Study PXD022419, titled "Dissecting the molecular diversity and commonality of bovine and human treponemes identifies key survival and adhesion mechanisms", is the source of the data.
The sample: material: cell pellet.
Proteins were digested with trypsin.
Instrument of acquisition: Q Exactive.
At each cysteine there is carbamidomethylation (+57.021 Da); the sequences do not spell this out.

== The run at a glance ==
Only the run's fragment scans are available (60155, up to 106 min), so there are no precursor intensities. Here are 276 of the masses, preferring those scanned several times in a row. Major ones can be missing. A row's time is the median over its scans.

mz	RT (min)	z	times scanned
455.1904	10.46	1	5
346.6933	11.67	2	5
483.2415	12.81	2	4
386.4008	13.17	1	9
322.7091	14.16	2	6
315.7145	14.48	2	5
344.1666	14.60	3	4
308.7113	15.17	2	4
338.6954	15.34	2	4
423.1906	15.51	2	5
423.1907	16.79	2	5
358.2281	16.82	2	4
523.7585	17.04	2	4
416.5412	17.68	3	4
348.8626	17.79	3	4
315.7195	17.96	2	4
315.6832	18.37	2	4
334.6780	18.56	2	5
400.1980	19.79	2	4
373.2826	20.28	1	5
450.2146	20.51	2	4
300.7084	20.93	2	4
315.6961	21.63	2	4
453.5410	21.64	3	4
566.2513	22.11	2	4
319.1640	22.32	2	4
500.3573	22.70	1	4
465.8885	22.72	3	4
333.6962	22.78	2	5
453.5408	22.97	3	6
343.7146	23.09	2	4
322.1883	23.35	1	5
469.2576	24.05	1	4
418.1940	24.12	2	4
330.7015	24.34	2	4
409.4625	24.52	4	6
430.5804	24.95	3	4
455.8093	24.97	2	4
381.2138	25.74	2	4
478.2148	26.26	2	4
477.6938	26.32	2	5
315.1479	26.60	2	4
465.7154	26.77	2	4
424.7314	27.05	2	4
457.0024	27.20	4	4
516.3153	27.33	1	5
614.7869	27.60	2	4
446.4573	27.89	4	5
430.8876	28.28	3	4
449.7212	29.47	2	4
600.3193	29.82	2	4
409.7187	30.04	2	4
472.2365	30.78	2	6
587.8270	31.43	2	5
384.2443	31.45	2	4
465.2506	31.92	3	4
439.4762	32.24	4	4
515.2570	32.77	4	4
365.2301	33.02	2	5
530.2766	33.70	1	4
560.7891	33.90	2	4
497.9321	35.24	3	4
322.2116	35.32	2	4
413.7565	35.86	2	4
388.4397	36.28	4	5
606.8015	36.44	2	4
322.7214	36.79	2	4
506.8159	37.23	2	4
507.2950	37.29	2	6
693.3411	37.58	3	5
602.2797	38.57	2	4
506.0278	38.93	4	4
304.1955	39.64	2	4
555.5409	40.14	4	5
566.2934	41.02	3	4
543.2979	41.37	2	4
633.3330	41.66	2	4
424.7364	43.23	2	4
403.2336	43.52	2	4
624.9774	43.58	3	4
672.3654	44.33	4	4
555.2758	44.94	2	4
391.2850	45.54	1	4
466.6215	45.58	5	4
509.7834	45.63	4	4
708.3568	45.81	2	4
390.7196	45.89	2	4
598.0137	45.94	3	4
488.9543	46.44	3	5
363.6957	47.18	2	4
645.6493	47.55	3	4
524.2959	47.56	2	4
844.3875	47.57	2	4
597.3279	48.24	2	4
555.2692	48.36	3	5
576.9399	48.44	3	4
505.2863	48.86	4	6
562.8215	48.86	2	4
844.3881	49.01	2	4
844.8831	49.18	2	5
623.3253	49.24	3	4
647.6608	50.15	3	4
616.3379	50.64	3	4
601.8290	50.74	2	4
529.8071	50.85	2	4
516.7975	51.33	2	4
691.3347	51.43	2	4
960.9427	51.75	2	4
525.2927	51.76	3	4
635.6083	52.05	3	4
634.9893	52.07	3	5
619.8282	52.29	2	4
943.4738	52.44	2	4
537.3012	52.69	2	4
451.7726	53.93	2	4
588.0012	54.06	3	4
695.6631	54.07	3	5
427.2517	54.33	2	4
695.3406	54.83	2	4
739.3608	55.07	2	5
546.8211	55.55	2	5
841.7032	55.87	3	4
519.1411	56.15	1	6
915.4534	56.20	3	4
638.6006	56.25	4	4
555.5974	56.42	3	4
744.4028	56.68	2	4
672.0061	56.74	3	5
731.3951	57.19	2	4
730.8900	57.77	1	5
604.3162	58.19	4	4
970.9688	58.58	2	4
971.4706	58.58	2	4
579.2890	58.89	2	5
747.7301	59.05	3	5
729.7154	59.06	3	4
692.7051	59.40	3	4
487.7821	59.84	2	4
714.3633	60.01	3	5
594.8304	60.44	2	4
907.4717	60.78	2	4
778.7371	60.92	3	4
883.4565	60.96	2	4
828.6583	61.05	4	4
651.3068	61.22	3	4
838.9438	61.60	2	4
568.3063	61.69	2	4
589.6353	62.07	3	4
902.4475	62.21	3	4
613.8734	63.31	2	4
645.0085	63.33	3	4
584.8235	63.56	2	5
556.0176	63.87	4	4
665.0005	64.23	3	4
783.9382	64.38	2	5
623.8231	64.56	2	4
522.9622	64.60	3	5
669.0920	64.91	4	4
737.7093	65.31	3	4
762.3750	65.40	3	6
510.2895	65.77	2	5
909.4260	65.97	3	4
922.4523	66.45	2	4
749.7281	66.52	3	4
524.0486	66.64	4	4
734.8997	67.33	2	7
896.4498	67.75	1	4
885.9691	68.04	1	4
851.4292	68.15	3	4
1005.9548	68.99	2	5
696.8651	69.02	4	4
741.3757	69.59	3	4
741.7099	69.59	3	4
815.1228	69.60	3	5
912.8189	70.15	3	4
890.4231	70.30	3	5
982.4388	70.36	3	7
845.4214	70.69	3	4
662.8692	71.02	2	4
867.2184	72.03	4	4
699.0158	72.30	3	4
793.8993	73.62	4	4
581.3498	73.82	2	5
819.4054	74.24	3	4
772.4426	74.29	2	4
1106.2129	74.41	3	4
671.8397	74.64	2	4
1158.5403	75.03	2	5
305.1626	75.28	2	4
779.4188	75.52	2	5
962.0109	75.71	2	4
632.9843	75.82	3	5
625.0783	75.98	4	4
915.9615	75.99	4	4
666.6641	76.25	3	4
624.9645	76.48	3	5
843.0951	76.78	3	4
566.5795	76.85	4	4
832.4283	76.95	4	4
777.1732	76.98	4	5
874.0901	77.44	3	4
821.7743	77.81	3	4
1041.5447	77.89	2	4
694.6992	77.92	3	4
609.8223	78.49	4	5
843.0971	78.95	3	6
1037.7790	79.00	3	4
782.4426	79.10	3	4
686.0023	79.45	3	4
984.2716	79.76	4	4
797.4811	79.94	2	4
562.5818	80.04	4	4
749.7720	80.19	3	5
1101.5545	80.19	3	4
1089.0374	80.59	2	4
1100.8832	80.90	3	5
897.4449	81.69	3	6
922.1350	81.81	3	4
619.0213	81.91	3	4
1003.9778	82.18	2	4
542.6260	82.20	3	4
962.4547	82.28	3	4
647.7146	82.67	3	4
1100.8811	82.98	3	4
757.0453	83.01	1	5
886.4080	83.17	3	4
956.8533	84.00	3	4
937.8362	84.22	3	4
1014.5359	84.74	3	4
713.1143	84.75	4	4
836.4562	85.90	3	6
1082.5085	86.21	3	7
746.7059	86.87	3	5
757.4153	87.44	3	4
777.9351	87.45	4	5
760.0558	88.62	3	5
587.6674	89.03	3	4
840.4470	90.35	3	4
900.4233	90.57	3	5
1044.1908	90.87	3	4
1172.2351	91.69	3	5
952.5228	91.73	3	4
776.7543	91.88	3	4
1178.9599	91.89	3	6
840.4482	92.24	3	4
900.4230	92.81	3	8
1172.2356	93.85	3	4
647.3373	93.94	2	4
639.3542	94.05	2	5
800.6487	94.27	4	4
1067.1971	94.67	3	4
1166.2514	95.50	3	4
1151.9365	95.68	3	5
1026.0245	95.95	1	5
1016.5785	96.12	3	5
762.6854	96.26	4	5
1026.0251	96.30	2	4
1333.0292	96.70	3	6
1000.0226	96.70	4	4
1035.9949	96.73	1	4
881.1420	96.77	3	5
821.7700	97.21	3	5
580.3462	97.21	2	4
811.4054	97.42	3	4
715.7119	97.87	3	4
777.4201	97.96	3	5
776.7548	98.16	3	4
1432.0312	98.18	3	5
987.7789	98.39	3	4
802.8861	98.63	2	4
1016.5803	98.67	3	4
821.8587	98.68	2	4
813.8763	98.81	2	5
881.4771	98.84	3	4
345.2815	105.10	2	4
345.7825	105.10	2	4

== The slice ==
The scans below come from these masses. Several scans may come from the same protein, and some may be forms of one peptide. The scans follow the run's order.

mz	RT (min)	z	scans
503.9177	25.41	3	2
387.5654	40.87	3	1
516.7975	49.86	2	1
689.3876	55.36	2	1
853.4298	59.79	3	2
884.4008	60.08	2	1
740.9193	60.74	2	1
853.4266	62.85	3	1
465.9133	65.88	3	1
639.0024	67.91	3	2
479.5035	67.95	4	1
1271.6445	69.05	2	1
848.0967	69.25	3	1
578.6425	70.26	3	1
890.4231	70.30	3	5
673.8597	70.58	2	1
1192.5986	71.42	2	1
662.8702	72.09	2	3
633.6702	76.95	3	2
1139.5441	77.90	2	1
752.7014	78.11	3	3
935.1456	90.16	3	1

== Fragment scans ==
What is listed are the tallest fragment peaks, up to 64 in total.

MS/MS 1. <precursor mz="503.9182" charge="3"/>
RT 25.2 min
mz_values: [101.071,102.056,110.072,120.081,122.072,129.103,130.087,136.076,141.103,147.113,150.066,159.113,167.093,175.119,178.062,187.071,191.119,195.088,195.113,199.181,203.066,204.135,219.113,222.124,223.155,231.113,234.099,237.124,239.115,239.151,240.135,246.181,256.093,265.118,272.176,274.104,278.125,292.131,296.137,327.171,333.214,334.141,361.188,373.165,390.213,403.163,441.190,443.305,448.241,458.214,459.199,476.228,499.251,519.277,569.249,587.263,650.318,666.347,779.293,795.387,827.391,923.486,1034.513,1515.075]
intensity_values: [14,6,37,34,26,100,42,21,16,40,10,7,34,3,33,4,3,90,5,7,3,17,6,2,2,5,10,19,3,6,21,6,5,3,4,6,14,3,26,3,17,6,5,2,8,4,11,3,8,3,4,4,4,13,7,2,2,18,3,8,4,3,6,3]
Candidate peptides:
1) GHTYQKEFADSVK [0.99]
From: Knotted carbamoyltransferase YgeW (ygeW, A0A0B7GWW4, Treponema phagedenis)
Peak labels: Imm-Q at 101.071, Imm-E at 102.056, Imm-H at 110.072, Imm-F at 120.081, y1-H2O at 129.103, y1-NH3 at 130.087, Imm-Y at 136.076, y1 at 147.113, a2 at 167.093, internal AD at 187.071, internal FA-CO at 191.119, b2 at 195.088, internal DS at 203.066, internal FA at 219.113, internal TY-CO at 237.124, internal HT at 239.115, y2 at 246.181, internal ADS-H2O at 256.093, internal TY at 265.118, internal ADS at 274.104, b3-H2O at 278.125, internal YQ at 292.131, b3 at 296.137, y3 at 333.214, internal FAD at 334.141, b4-H2O at 441.190, y4 at 448.241, b4 at 459.199, y5 at 519.277, b5-H2O at 569.249, b5 at 587.263, y6 at 666.347, y7 at 795.387, y8 at 923.486, y9-NH3 at 1034.513

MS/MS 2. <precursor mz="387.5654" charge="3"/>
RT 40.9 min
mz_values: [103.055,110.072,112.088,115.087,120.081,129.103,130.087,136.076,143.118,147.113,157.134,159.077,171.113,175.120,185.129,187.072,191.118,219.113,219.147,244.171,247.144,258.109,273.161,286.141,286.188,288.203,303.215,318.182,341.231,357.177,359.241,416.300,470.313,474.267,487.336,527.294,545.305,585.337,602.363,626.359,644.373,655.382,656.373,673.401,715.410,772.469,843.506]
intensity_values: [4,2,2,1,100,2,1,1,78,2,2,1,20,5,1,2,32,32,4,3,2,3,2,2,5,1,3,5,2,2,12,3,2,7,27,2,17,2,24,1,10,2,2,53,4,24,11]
Candidate peptides:
1) AVFAVADAIRK [0.99]
From: Knotted carbamoyltransferase YgeW (ygeW, A0A0B7GWW4, Treponema phagedenis)
Peak labels: Imm-R-NH3 at 112.088, Imm-F at 120.081, y1-H2O at 129.103, y1-NH3 at 130.087, a2 at 143.118, y1 at 147.113, internal AI-CO at 157.134, internal AD-CO at 159.077, b2 at 171.113, internal AI at 185.129, internal AD at 187.072, internal FA-CO at 191.118, internal FA at 219.113, y4^2 at 244.171, internal VF at 247.144, internal ADA at 258.109, internal VAD at 286.141, y2-NH3 at 286.188, y2 at 303.215, b3 at 318.182, internal AIR at 341.231, internal AVAD at 357.177, y3 at 416.300, y4-NH3 at 470.313, y4 at 487.336, y5-NH3 at 585.337, y5 at 602.363, y6-NH3 at 656.373, y6 at 673.401, y7 at 772.469, y8 at 843.506

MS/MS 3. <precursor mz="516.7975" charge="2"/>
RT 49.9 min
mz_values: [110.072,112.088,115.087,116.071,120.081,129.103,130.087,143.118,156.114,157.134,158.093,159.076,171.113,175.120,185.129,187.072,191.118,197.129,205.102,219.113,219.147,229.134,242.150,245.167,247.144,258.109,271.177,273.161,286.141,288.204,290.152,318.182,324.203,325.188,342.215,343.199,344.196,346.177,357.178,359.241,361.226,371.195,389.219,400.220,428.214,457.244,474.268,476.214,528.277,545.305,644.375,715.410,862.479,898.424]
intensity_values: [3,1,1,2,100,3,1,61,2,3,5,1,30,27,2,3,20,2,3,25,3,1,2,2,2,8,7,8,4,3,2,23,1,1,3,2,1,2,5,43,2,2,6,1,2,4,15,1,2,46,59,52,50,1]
Compared with scan 2, the neutral mass is about 128.09 Da lighter. Shared peaks include that scan's b2 and b3. Shifted by that mass: that scan's y2 to 175.120 (y1 here), y3 to 288.204 (y2 here), y4 to 359.241 (y3 here), y5 to 474.268 (y4 here), y6 to 545.305 (y5 here).
Candidate peptides:
1) AVFAVADAIR [0.99]
From: Knotted carbamoyltransferase YgeW (ygeW, A0A0B7GWW4, Treponema phagedenis)
Peak labels: Imm-R-NH3 at 112.088, Imm-F at 120.081, a2 at 143.118, internal AI-CO at 157.134, y1-NH3 at 158.093, internal AD-CO at 159.076, b2 at 171.113, y1 at 175.120, internal AI at 185.129, internal AD at 187.072, internal FA-CO at 191.118, internal FA at 219.113, internal AVA at 242.150, internal VF at 247.144, internal ADA at 258.109, y2-NH3 at 271.177, internal VAD at 286.141, y2 at 288.204, b3 at 318.182, y3-NH3 at 342.215, internal AVAD at 357.178, y3 at 359.241, a4 at 361.226, internal ADAI at 371.195, b4 at 389.219, y4-NH3 at 457.244, y4 at 474.268, y5-NH3 at 528.277, y5 at 545.305, y6 at 644.375, y7 at 715.410, y8 at 862.479

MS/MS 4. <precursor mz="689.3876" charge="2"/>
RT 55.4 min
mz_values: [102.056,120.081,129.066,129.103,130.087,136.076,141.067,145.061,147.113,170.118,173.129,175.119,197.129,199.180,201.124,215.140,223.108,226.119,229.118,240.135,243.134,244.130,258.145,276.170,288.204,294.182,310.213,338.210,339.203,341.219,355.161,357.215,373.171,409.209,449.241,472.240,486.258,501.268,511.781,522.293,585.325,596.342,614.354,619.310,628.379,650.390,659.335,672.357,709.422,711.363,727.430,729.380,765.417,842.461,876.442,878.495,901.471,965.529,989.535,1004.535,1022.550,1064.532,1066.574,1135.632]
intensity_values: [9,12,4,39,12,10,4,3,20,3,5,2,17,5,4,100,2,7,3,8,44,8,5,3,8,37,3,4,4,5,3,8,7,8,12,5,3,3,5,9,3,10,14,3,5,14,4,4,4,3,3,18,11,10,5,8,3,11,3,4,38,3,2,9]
Candidate peptides:
1) ELIGSLDKLDFK [0.99]
From: Knotted carbamoyltransferase YgeW (ygeW, A0A0B7GWW4, Treponema phagedenis)
Peak labels: a1 at 102.056, Imm-F at 120.081, y1-H2O at 129.103, y1-NH3 at 130.087, internal GS at 145.061, y1 at 147.113, internal SL-CO at 173.129, internal SL at 201.124, a2 at 215.140, internal LD at 229.118, internal IGS-H2O at 240.135, b2 at 243.134, internal DK at 244.130, internal IGS at 258.145, y2-H2O at 276.170, y2 at 294.182, b3-H2O at 338.210, internal LDK at 357.215, internal GSLD at 373.171, y3 at 409.209, internal DKLD at 472.240, y9^2 at 511.781, y4 at 522.293, y5 at 650.390, y6 at 765.417, y7 at 878.495, y8 at 965.529, y9-H2O at 1004.535, y9 at 1022.550, b10-H2O at 1066.574, y10 at 1135.632

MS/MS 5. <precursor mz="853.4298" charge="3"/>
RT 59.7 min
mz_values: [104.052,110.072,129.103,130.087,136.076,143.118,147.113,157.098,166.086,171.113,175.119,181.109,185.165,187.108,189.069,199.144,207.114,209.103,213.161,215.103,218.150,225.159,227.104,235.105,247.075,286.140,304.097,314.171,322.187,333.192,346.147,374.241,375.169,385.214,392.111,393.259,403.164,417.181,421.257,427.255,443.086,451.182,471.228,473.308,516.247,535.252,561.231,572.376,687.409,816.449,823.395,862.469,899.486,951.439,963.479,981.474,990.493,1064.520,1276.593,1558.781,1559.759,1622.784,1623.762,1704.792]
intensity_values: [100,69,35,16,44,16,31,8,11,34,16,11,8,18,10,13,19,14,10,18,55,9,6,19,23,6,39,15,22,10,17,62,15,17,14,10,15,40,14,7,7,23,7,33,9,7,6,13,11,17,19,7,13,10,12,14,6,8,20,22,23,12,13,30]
Candidate peptides:
1) LGMDVVLAHPEGYNVM[Oxidation]EDVVGVAK [0.99]
From: Knotted carbamoyltransferase YgeW (ygeW, A0A0B7GWW4, Treponema phagedenis)
Peak labels: Imm-M at 104.052, Imm-H at 110.072, y1-H2O at 129.103, y1-NH3 at 130.087, Imm-Y at 136.076, a2 at 143.118, y1 at 147.113, internal VG at 157.098, b2 at 171.113, internal AH-CO at 181.109, internal VL-CO at 185.165, internal DV-CO at 187.108, internal GM at 189.069, internal VV at 199.144, internal AH at 209.103, internal VL at 213.161, internal DV at 215.103, y2 at 218.150, internal PE at 227.104, internal MD at 247.075, internal GMD at 304.097, internal DVV at 314.171, internal LAH at 322.187, y4 at 374.241, internal M[Oxidation]ED at 392.111, internal GMDV at 403.164, b4 at 417.181, internal VLAH at 421.257, internal DVVL at 427.255, y5 at 473.308, b5 at 516.247, internal PEGYN at 561.231, y6 at 572.376, y7 at 687.409, y8 at 816.449, y9-CH4SO at 899.486, y9 at 963.479, y15-CH4SO at 1558.781, y15 at 1622.784

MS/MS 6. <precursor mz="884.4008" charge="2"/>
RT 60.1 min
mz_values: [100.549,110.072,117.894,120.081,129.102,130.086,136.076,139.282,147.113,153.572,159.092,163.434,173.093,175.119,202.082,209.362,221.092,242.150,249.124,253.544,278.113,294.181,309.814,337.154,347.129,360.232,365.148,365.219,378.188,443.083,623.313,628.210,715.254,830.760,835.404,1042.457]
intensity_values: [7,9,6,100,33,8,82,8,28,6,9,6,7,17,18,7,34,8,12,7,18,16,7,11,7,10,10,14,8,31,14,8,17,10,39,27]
Candidate peptides:
1) YGGSFTISNSMEEAFK [0.99]
From: Knotted carbamoyltransferase YgeW (ygeW, A0A0B7GWW4, Treponema phagedenis)
Peak labels: Imm-F at 120.081, y1-H2O at 129.102, y1-NH3 at 130.086, Imm-Y at 136.076, y1 at 147.113, internal SN at 202.082, b2 at 221.092, internal FT at 249.124, b3 at 278.113, y2 at 294.181, a4 at 337.154, b4-H2O at 347.129, b4 at 365.148, y3 at 365.219, y5 at 623.313, y9 at 1042.457

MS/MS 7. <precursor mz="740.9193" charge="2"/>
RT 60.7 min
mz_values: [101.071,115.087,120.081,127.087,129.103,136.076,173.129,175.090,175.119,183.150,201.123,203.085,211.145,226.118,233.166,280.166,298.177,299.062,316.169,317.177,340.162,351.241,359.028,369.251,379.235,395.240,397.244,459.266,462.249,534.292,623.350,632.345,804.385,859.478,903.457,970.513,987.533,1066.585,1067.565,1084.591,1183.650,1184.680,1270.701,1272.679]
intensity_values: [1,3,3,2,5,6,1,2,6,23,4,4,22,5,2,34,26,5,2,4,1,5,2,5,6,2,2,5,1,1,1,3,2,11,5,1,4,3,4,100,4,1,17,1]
Candidate peptides:
1) PLSVPQGGIGLWTR [0.99]
From: Knotted carbamoyltransferase YgeW (ygeW, A0A0B7GWW4, Treponema phagedenis)
Peak labels: Imm-Q at 101.071, internal LS-CO at 173.129, y1 at 175.119, a2 at 183.150, internal LS at 201.123, b2 at 211.145, internal PQ at 226.118, b3-H2O at 280.166, b3 at 298.177, internal PQGG at 340.162, a4 at 369.251, b4-H2O at 379.235, b4 at 397.244, y3 at 462.249, y10-NH3^2 at 534.292, y5 at 632.345, y8 at 859.478, y9-NH3 at 970.513, y9 at 987.533, y10-H2O at 1066.585, y10-NH3 at 1067.565, y10 at 1084.591, y11 at 1183.650, y12 at 1270.701

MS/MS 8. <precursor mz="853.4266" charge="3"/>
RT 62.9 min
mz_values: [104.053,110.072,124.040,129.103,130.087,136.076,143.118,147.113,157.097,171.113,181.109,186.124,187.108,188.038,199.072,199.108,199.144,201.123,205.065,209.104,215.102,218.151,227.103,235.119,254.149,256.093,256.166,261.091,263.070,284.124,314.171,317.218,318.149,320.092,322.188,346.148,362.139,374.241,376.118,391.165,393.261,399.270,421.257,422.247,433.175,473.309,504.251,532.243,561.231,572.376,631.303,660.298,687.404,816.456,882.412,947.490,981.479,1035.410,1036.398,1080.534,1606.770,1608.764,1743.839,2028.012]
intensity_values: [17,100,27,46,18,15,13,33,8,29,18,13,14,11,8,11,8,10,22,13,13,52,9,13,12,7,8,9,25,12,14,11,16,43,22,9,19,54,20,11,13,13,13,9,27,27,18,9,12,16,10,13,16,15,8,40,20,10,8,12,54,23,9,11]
Same precursor as scan 5, but 3 min later. A modification may sit on another residue here, which would move the fragments between the two sites. The peaks in common include that scan's b2, y1, y2, y4, y5, y6 and y7.
Candidate peptides:
1) LGM[Oxidation]DVVLAHPEGYNVMEDVVGVAK [0.99]
From: Knotted carbamoyltransferase YgeW (ygeW, A0A0B7GWW4, Treponema phagedenis)
Peak labels: Imm-M at 104.053, Imm-H at 110.072, y1-H2O at 129.103, y1-NH3 at 130.087, Imm-Y at 136.076, a2 at 143.118, y1 at 147.113, internal VG at 157.097, b2 at 171.113, internal AH-CO at 181.109, internal DV-CO at 187.108, internal PE-CO at 199.108, internal VV at 199.144, y2-NH3 at 201.123, internal GM[Oxidation] at 205.065, internal AH at 209.104, internal DV at 215.102, y2 at 218.151, internal PE at 227.103, internal HP at 235.119, b3-CH4SO at 254.149, internal VVG at 256.166, internal ME at 261.091, internal M[Oxidation]D at 263.070, internal PEG at 284.124, internal DVV at 314.171, y3 at 317.218, b3 at 318.149, internal GM[Oxidation]D at 320.092, internal LAH at 322.188, internal M[Oxidation]DV at 362.139, y4 at 374.241, internal MED at 376.118, internal VLAH at 421.257, b4 at 433.175, y5 at 473.309, a5 at 504.251, b5 at 532.243, internal PEGYN at 561.231, y6 at 572.376, internal PEGYNV at 660.298, y7 at 687.404, y9 at 947.490, y15 at 1606.770, y16 at 1743.839

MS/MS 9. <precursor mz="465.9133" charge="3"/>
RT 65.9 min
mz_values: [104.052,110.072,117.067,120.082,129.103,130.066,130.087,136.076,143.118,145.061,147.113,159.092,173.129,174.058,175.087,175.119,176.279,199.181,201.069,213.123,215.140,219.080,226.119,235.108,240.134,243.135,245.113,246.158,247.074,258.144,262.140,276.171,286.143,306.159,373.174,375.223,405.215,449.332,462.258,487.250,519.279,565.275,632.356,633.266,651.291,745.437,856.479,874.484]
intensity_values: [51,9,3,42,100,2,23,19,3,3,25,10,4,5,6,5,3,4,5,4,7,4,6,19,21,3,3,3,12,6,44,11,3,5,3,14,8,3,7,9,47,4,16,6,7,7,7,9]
Candidate peptides:
1) MDFKELIGSLDK [0.99]
From: Knotted carbamoyltransferase YgeW (ygeW, A0A0B7GWW4, Treponema phagedenis)
Peak labels: Imm-M at 104.052, internal GS-CO at 117.067, Imm-F at 120.082, y1-H2O at 129.103, y1-NH3 at 130.087, internal GS at 145.061, y1 at 147.113, internal EL-CO at 215.140, a2 at 219.080, internal KE-H2O at 240.134, internal EL at 243.135, y2-NH3 at 245.113, b2 at 247.074, internal KE at 258.144, y2 at 262.140, internal FK at 276.171, internal GSLD at 373.174, y3 at 375.223, internal FKE at 405.215, y4 at 462.258, y5 at 519.279, y6 at 632.356, b5-H2O at 633.266, b5 at 651.291, y7 at 745.437, y8-H2O at 856.479, y8 at 874.484

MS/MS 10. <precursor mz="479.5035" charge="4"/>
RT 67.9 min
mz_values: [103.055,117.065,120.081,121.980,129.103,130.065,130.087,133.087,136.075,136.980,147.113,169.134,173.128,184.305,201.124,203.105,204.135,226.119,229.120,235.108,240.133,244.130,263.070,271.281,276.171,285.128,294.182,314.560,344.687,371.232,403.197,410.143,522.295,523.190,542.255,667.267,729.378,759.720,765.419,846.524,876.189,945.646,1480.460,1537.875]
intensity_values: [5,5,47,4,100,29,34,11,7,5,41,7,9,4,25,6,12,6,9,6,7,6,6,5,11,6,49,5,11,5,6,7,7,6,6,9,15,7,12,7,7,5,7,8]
Against scan 4, the neutral mass is about 537.22 Da heavier. Recurring here: that scan's y1, y2, y4 and y6.
Candidate peptides:
1) M[Oxidation]DFKELIGSLDKLDFK [0.90]
From: Knotted carbamoyltransferase YgeW (ygeW, A0A0B7GWW4, Treponema phagedenis)
Peak labels: Imm-F at 120.081, y1-H2O at 129.103, y1-NH3 at 130.087, y1 at 147.113, b2 at 263.070, y2-H2O at 276.171, y2 at 294.182, internal KEL at 371.232, b3 at 410.143, y4 at 522.295, b5 at 667.267, y6 at 765.419

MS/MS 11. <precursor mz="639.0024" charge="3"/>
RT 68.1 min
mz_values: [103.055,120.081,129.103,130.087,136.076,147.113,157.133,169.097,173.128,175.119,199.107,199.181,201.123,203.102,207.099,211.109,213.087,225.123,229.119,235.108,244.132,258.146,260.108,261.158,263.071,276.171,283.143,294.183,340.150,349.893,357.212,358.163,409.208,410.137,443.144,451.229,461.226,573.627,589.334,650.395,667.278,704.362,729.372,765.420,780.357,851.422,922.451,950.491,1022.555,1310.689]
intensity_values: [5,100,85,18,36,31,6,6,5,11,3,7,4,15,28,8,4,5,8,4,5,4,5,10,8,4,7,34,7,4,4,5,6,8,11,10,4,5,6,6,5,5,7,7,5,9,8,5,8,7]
The same neutral mass as scan 10, at another charge and at about the same time. Shared peaks include scan 10's b2, b3, b5, y1, y2 and y6.
Candidate peptides:
1) M[Oxidation]DFKELIGSLDKLDFK [0.99]
From: Knotted carbamoyltransferase YgeW (ygeW, A0A0B7GWW4, Treponema phagedenis)
Peak labels: Imm-F at 120.081, y1-H2O at 129.103, y1-NH3 at 130.087, y1 at 147.113, internal IGS at 258.146, b2 at 263.071, y2-H2O at 276.171, y2 at 294.183, internal LDK at 357.212, y3 at 409.208, b3 at 410.137, y5 at 650.395, b5 at 667.278, y6 at 765.420, b6 at 780.357, y9 at 1022.555

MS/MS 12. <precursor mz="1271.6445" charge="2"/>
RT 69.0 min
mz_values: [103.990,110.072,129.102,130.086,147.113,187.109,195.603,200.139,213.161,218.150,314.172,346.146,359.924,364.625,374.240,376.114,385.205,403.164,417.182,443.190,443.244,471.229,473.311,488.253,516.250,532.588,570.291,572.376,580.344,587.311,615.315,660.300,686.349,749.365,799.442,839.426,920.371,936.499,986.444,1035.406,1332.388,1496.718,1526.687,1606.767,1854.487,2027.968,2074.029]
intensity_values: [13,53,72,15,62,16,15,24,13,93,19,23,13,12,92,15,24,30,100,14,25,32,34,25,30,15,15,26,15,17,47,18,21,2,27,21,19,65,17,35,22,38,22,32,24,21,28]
Relative to scan 8, this peptide measures about 15.98 Da lighter. The peaks in common include scan 8's y1, y2, y4, y5, y6 and y15. Shifted by that mass: that scan's b4 to 417.182, b5 to 516.250.
Candidate peptides:
1) LGMDVVLAHPEGYNVMEDVVGVAK [0.90]
From: Knotted carbamoyltransferase YgeW (ygeW, A0A0B7GWW4, Treponema phagedenis)
Peak labels: Imm-H at 110.072, y1-H2O at 129.102, y1-NH3 at 130.086, y1 at 147.113, y2-H2O at 200.139, internal VL at 213.161, y2 at 218.150, internal DVV at 314.172, internal MDV at 346.146, y4 at 374.240, internal MED at 376.114, internal GMDV at 403.164, b4 at 417.182, y5 at 473.311, a5 at 488.253, b5 at 516.250, y6 at 572.376, b6 at 615.315, internal PEGYNV at 660.300, b8 at 799.442, b9 at 936.499, b14 at 1496.718, y15 at 1606.767

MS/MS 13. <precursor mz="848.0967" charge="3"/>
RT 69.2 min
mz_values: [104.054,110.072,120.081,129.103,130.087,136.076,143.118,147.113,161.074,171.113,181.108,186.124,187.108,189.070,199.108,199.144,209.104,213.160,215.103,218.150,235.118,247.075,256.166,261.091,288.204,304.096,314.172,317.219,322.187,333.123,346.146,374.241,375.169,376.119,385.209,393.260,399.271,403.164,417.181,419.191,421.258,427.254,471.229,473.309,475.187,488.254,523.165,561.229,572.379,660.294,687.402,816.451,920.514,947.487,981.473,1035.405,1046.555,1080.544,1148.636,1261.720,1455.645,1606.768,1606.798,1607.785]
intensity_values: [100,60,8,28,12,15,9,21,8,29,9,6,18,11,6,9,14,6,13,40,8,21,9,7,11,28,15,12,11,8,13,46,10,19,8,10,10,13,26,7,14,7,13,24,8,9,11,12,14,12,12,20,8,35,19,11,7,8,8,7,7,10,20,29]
The same neutral mass as scan 12, at another charge and at about the same time. Shared peaks include scan 12's b4, y1, y2, y4, y5, y6 and y15.
Candidate peptides:
1) LGMDVVLAHPEGYNVMEDVVGVAK [0.99]
From: Knotted carbamoyltransferase YgeW (ygeW, A0A0B7GWW4, Treponema phagedenis)
Peak labels: Imm-M at 104.054, Imm-H at 110.072, y1-H2O at 129.103, y1-NH3 at 130.087, Imm-Y at 136.076, a2 at 143.118, y1 at 147.113, internal GM-CO at 161.074, b2 at 171.113, internal AH-CO at 181.108, internal DV-CO at 187.108, internal GM at 189.070, internal VV at 199.144, internal AH at 209.104, internal VL at 213.160, internal DV at 215.103, y2 at 218.150, internal HP at 235.118, internal MD at 247.075, internal VVG at 256.166, internal ME at 261.091, internal GMD at 304.096, internal DVV at 314.172, y3 at 317.219, internal LAH at 322.187, internal MDV at 346.146, y4 at 374.241, internal MED at 376.119, internal GMDV at 403.164, b4 at 417.181, internal VLAH at 421.258, internal DVVL at 427.254, y5 at 473.309, internal VMED at 475.187, internal PEGYN at 561.229, y6 at 572.379, y7 at 687.402, y8 at 816.451, y9 at 947.487, y10 at 1046.555, y15 at 1606.768

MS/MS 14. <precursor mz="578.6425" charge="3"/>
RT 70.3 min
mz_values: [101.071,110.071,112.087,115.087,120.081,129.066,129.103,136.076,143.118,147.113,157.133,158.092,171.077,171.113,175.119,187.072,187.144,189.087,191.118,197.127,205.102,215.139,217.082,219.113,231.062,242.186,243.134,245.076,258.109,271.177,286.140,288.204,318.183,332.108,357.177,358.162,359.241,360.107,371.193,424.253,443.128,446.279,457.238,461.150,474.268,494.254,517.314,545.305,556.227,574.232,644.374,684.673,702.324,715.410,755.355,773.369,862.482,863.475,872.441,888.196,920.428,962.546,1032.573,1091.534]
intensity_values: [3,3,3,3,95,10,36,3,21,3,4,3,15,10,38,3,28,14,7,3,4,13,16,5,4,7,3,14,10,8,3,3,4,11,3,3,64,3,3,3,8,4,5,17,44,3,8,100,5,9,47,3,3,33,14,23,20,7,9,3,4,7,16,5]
Compared with scan 3, the neutral mass is about 701.33 Da heavier. Shared peaks include that scan's y1, y2, y3, y4, y5, y6, y7 and y8. Moved by the same mass: that scan's b2 to 872.441 (b8 here).
Candidate peptides:
1) TDDELKAVFAVADAIR [0.99]
From: Knotted carbamoyltransferase YgeW (ygeW, A0A0B7GWW4, Treponema phagedenis)
Peak labels: Imm-R-NH3 at 112.087, Imm-F at 120.081, internal AV-CO at 143.118, y1-NH3 at 158.092, internal AV at 171.113, y1 at 175.119, internal AD at 187.072, a2 at 189.087, internal FA-CO at 191.118, internal EL-CO at 215.139, b2 at 217.082, internal FA at 219.113, internal DD at 231.062, internal LK at 242.186, internal EL at 243.134, internal DE at 245.076, internal ADA at 258.109, y2-NH3 at 271.177, internal VAD at 286.140, y2 at 288.204, internal AVF at 318.183, b3 at 332.108, internal AVAD at 357.177, internal DEL at 358.162, y3 at 359.241, internal DDE at 360.107, internal ADAI at 371.193, internal KAVF at 446.279, y4-NH3 at 457.238, b4 at 461.150, y4 at 474.268, y5 at 545.305, b5-H2O at 556.227, b5 at 574.232, y6 at 644.374, b6 at 702.324, y7 at 715.410, b7-H2O at 755.355, b7 at 773.369, y8 at 862.482, b8 at 872.441, y10 at 1032.573

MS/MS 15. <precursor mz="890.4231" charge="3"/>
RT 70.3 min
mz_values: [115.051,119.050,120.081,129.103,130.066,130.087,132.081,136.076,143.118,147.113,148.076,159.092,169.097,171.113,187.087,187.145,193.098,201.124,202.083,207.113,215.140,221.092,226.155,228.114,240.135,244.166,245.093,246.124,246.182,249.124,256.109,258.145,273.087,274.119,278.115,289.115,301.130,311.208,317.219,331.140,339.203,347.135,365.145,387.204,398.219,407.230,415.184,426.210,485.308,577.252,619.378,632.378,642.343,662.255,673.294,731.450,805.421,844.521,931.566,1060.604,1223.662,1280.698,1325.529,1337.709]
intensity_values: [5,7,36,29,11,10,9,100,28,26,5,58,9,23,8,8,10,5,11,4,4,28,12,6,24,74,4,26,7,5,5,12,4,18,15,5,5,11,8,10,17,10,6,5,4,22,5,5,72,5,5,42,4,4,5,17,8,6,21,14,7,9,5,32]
Against scan 6, this peptide measures about 901.46 Da heavier. The peaks in common include scan 6's b2, b3, b4 and y1.
Candidate peptides:
1) YGGSFTISNSMEEAFKDADIVYPK [0.90]
From: Knotted carbamoyltransferase YgeW (ygeW, A0A0B7GWW4, Treponema phagedenis)
Peak labels: Imm-F at 120.081, y1-H2O at 129.103, y1-NH3 at 130.087, Imm-Y at 136.076, y1 at 147.113, a2 at 193.098, internal GGS at 202.083, b2 at 221.092, y2-H2O at 226.155, y2 at 244.166, b3 at 278.115, internal SNS at 289.115, b4-H2O at 347.135, b4 at 365.145, y3 at 407.230, internal DADI at 415.184, y5 at 619.378
Further peaks fit a co-eluting peptide: AVSWGGYESLVFPAAVK (2+), giving b2 at 171.113, y2 at 246.182, b3 at 258.145, y3 at 317.219, y5 at 485.308, y6 at 632.378, y7 at 731.450, y9 at 931.566, y10 at 1060.604, y11 at 1223.662, y12 at 1280.698, y13 at 1337.709

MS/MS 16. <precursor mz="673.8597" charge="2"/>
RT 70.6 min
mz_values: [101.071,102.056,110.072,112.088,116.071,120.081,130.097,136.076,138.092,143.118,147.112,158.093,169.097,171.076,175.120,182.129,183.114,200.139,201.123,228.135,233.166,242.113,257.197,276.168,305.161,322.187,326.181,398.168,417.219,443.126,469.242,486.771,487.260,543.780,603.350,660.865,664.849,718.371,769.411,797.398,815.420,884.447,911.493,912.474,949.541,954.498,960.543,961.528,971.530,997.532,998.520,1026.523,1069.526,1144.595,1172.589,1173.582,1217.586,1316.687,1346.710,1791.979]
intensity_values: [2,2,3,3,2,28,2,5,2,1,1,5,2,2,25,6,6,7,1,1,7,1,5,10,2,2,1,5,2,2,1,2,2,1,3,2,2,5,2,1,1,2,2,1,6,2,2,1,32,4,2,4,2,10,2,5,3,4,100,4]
Candidate peptides:
1) IFDSGLGISIFR plus a sodium ion in place of a proton (+21.982 Da), site not determined [0.40]
From: Knotted carbamoyltransferase YgeW (ygeW, A0A0B7GWW4, Treponema phagedenis), if the peptide is right
Peak labels: Imm-R-NH3 at 112.088, Imm-F at 120.081, y1-NH3 at 158.093, y1 at 175.120, internal GLG at 228.135, a2 at 233.166, y2-NH3 at 305.161, y2 at 322.187, b3 at 398.168, y10^2 at 543.780, p-H2O^2 at 664.849, y9 at 949.541, y10-NH3 at 1069.526, a11 at 1144.595, b11 at 1172.589, p at 1346.710

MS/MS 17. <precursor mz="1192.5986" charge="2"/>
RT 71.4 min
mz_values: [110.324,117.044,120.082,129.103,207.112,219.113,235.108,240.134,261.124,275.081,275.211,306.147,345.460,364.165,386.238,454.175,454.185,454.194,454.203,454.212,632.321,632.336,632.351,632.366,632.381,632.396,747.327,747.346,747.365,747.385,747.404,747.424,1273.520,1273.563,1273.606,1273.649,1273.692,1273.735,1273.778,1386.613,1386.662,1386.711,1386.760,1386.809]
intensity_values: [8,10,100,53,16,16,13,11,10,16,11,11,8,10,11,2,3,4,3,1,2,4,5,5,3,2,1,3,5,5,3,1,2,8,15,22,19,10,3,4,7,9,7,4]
Candidate peptides:
1) FSFASACNLLGLEVQDLDEKK [0.90]
From: Knotted carbamoyltransferase YgeW (ygeW, A0A0B7GWW4, Treponema phagedenis)
Peak labels: Imm-F at 120.082, y1-H2O at 129.103, a2 at 207.112, internal FA at 219.113, b2 at 235.108, internal CN at 275.081, y2 at 275.211, internal SFA at 306.147, b3-H2O at 364.165, y3-H2O at 386.238, y5 at 632.366, y6 at 747.385, y11 at 1273.649, y12 at 1386.760

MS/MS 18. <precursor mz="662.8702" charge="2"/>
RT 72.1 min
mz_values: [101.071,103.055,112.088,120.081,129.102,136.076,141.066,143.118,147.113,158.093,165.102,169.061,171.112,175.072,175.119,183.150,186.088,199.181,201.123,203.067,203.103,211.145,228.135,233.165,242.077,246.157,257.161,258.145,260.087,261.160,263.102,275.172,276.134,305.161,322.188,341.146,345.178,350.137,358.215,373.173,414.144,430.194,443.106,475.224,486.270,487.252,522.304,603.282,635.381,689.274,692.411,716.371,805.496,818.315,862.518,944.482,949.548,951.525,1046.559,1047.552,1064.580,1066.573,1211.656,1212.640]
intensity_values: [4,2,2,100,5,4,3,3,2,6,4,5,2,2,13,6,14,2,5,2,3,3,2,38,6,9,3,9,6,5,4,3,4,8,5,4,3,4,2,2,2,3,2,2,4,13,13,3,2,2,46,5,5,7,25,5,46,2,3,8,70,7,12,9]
Candidate peptides:
1) IFDSGLGISIFR [0.99]
From: Knotted carbamoyltransferase YgeW (ygeW, A0A0B7GWW4, Treponema phagedenis)
Peak labels: Imm-R-NH3 at 112.088, Imm-F at 120.081, internal GL-CO at 143.118, y1-NH3 at 158.093, internal GL at 171.112, internal DS-CO at 175.072, y1 at 175.119, internal IS at 201.123, internal DS at 203.067, internal GLG at 228.135, a2 at 233.165, internal DSG-H2O at 242.077, internal SGL at 258.145, internal DSG at 260.087, b2 at 261.160, internal FD at 263.102, y2-NH3 at 305.161, y2 at 322.188, internal FDS at 350.137, internal DSGL at 373.173, y4 at 522.304, y6 at 692.411, y7 at 805.496, y8 at 862.518, y9 at 949.548, y10-H2O at 1046.559, y10-NH3 at 1047.552, y10 at 1064.580

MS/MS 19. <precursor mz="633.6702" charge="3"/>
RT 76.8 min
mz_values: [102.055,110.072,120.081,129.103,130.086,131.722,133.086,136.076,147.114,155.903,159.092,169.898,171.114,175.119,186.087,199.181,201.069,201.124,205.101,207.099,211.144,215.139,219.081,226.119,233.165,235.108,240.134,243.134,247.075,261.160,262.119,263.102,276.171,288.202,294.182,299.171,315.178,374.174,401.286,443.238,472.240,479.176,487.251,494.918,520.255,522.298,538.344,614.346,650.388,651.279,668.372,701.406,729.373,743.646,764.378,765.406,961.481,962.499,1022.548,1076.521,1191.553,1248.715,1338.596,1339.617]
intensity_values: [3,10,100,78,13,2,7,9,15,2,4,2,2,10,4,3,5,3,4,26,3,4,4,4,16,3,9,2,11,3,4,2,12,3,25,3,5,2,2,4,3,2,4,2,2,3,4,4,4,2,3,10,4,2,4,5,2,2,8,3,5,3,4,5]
Relative to scan 10, the neutral mass is about 16.00 Da lighter. The peaks in common include scan 10's y1, y2, y4 and y6. Moved by the same mass: that scan's b2 to 247.075, b5 to 651.279.
Candidate peptides:
1) MDFKELIGSLDKLDFK [0.99]
From: Knotted carbamoyltransferase YgeW (ygeW, A0A0B7GWW4, Treponema phagedenis)
Peak labels: Imm-E at 102.055, Imm-F at 120.081, y1-H2O at 129.103, y1-NH3 at 130.086, y1 at 147.114, a2 at 219.081, b2 at 247.075, y2-H2O at 276.171, y2 at 294.182, b6-NH3^2 at 374.174, internal DKLD at 472.240, y4 at 522.298, y5 at 650.388, b5 at 651.279, b6 at 764.378, y6 at 765.406, y9 at 1022.548, y11 at 1248.715
Further peaks fit a co-eluting peptide: LFNALFDDMEYHILR (3+), giving y1 at 175.119, b2 at 261.160, y2 at 288.202, y3 at 401.286, y4 at 538.344, y5 at 701.406, y8 at 1076.521, y9 at 1191.553

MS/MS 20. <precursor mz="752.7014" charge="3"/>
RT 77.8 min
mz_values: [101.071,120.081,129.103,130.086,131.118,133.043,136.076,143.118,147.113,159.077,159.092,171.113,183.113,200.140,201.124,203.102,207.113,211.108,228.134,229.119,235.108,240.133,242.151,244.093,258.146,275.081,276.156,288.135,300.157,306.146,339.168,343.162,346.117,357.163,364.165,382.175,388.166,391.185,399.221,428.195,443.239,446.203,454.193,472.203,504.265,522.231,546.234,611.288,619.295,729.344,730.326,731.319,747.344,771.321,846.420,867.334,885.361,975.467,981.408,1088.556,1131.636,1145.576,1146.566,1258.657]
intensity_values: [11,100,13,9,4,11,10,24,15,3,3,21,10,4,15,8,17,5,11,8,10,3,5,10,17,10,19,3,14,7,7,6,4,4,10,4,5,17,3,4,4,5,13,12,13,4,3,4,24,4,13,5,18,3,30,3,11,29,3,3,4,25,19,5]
Relative to scan 17, this peptide measures about 128.10 Da lighter. Recurring here: scan 17's b2. Moved by the same mass: that scan's y2 to 147.113 (y1 here), y5 to 504.265 (y4 here), y6 to 619.295 (y5 here), y12 to 1258.657 (y11 here).
Candidate peptides:
1) FSFASACNLLGLEVQDLDEK [0.99]
From: Knotted carbamoyltransferase YgeW (ygeW, A0A0B7GWW4, Treponema phagedenis)
Peak labels: Imm-Q at 101.071, Imm-F at 120.081, y1-H2O at 129.103, y1-NH3 at 130.086, Imm-C(cam) at 133.043, internal LG-CO at 143.118, y1 at 147.113, internal AS at 159.077, internal LG at 171.113, internal NL-CO at 200.140, internal EV-CO at 201.124, a2 at 207.113, internal EV-H2O at 211.108, internal NL at 228.134, internal EV at 229.119, b2 at 235.108, internal QD at 244.093, y2-H2O at 258.146, internal CN at 275.081, y2 at 276.156, internal SFA-H2O at 288.135, internal GLE at 300.157, internal SFA at 306.146, internal VQD at 343.162, internal ACN at 346.117, b3-H2O at 364.165, b3 at 382.175, internal CNL at 388.166, y3 at 391.185, internal EVQD at 472.203, y4 at 504.265, b5-H2O at 522.231, b6 at 611.288, y5 at 619.295, y6-H2O at 729.344, y6-NH3 at 730.326, y6 at 747.344, b7 at 771.321, y7 at 846.420, b8-H2O at 867.334, b8 at 885.361, y8 at 975.467, b9-NH3 at 981.408, y9 at 1088.556, y10 at 1145.576, y11 at 1258.657

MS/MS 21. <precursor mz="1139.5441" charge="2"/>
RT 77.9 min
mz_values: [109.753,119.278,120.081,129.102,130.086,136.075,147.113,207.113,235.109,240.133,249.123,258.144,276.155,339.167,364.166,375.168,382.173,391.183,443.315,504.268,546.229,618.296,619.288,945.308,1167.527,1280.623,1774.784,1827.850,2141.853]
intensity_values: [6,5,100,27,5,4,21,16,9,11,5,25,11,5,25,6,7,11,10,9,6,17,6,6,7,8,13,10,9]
Candidate peptides:
1) FSFASACNLLGLEVQDLDEK, carrying a sodium ion in place of a proton (+21.982 Da) at an undetermined site [0.40]
From: Knotted carbamoyltransferase YgeW (ygeW, A0A0B7GWW4, Treponema phagedenis), if the peptide is right
Peak labels: Imm-F at 120.081, y1-H2O at 129.102, y1-NH3 at 130.086, y1 at 147.113, a2 at 207.113, b2 at 235.109, y2-H2O at 258.144, y2 at 276.155, b3-H2O at 364.166, b3 at 382.173, y3 at 391.183, y4 at 504.268, y5 at 619.288, y10 at 1167.527, y11 at 1280.623, b16 at 1774.784

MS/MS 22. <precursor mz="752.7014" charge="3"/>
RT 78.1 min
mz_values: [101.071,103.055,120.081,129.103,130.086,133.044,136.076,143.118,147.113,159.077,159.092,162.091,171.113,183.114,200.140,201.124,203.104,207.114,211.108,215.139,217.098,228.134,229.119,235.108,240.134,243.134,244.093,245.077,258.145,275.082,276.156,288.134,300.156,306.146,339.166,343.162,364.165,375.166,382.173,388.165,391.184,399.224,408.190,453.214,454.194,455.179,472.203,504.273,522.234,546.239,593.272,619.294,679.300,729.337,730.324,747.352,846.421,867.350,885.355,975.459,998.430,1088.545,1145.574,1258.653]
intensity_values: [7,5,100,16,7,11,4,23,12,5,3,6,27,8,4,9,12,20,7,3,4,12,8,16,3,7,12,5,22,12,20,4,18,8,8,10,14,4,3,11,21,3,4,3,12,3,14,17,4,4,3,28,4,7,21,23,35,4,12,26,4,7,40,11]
Same precursor as scan 20 and at about the same time. Recurring here: scan 20's y4, y5, y6, y7, y8, y9, y10 and y11.
Candidate peptides:
1) FSFASACNLLGLEVQDLDEK [0.99]
From: Knotted carbamoyltransferase YgeW (ygeW, A0A0B7GWW4, Treponema phagedenis)
Peak labels: Imm-Q at 101.071, Imm-F at 120.081, y1-H2O at 129.103, y1-NH3 at 130.086, Imm-C(cam) at 133.044, internal LG-CO at 143.118, y1 at 147.113, internal AS at 159.077, internal LG at 171.113, internal NL-CO at 200.140, internal EV-CO at 201.124, a2 at 207.114, internal EV-H2O at 211.108, internal LE-CO at 215.139, b2-H2O at 217.098, internal NL at 228.134, internal EV at 229.119, b2 at 235.108, internal LE at 243.134, internal QD at 244.093, internal DE at 245.077, y2-H2O at 258.145, internal CN at 275.082, y2 at 276.156, internal SFA-H2O at 288.134, internal GLE at 300.156, internal SFA at 306.146, internal VQD at 343.162, b3-H2O at 364.165, b3 at 382.173, internal CNL at 388.165, y3 at 391.184, internal GLEV at 399.224, b4 at 453.214, internal EVQD at 472.203, y4 at 504.273, b5-H2O at 522.234, b6-H2O at 593.272, y5 at 619.294, y6-H2O at 729.337, y6-NH3 at 730.324, y6 at 747.352, y7 at 846.421, b8-H2O at 867.350, b8 at 885.355, y8 at 975.459, b9 at 998.430, y9 at 1088.545, y10 at 1145.574, y11 at 1258.653

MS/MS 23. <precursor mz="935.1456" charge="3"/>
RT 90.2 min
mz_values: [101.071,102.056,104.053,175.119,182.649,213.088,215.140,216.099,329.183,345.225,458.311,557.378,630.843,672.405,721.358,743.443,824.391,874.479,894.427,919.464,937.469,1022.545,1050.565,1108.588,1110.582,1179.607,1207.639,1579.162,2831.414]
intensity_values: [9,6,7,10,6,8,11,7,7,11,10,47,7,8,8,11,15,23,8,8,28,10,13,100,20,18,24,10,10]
Candidate peptides:
1) SQIAHGETLLETANMVSFMADVIGIR [0.99]
From: Knotted carbamoyltransferase YgeW (ygeW, A0A0B7GWW4, Treponema phagedenis)
Peak labels: Imm-Q at 101.071, Imm-E at 102.056, Imm-M at 104.053, y1 at 175.119, internal TL at 215.140, b2 at 216.099, b3 at 329.183, y3 at 345.225, y4 at 458.311, y5 at 557.378, y6 at 672.405, y7 at 743.443, b8 at 824.391, y8 at 874.479, b9-H2O at 919.464, b9 at 937.469, b10 at 1050.565, y10 at 1108.588, b11 at 1179.607, y11 at 1207.639

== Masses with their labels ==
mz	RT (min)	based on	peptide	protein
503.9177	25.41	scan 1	GHTYQKEFADSVK	ygeW
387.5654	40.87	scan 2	AVFAVADAIRK	ygeW
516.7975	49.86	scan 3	AVFAVADAIR	ygeW
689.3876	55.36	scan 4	ELIGSLDKLDFK	ygeW
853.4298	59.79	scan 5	LGMDVVLAHPEGYNVM[Oxidation]EDVVGVAK	ygeW
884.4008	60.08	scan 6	YGGSFTISNSMEEAFK	ygeW
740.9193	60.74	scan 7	PLSVPQGGIGLWTR	ygeW
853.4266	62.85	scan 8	LGM[Oxidation]DVVLAHPEGYNVMEDVVGVAK	ygeW
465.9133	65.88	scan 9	MDFKELIGSLDK	ygeW
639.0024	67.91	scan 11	M[Oxidation]DFKELIGSLDKLDFK	ygeW
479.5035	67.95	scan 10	M[Oxidation]DFKELIGSLDKLDFK	ygeW
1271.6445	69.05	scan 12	LGMDVVLAHPEGYNVMEDVVGVAK	ygeW
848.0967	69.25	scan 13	LGMDVVLAHPEGYNVMEDVVGVAK	ygeW
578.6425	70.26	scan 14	TDDELKAVFAVADAIR	ygeW
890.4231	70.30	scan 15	YGGSFTISNSMEEAFKDADIVYPK	ygeW
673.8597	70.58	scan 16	IFDSGLGISIFR + a sodium ion in place of a proton (+21.982 Da) (site open) (only a guess)	ygeW, if the peptide is right
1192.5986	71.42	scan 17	FSFASACNLLGLEVQDLDEKK	ygeW
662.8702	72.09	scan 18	IFDSGLGISIFR	ygeW
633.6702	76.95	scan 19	MDFKELIGSLDKLDFK	ygeW
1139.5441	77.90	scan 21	FSFASACNLLGLEVQDLDEK + a sodium ion in place of a proton (+21.982 Da) (site open) (only a guess)	ygeW, if the peptide is right
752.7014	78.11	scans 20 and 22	FSFASACNLLGLEVQDLDEK	ygeW
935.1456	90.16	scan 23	SQIAHGETLLETANMVSFMADVIGIR	ygeW

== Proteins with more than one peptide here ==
- Scans 1, 2, 3, 4, 5, 6, 7, 8, 9, 10, 11, 12, 13, 14, 15, 17, 18, 19, 20, 22 and 23: 15 peptides of Knotted carbamoyltransferase YgeW (ygeW, A0A0B7GWW4, Treponema phagedenis). These scans cover residues 1-16, 30-46, 56-67, 75-121, 129-141, 203-240 and 246-269 of its 397 residues. Scans 16 and 21 may belong here too.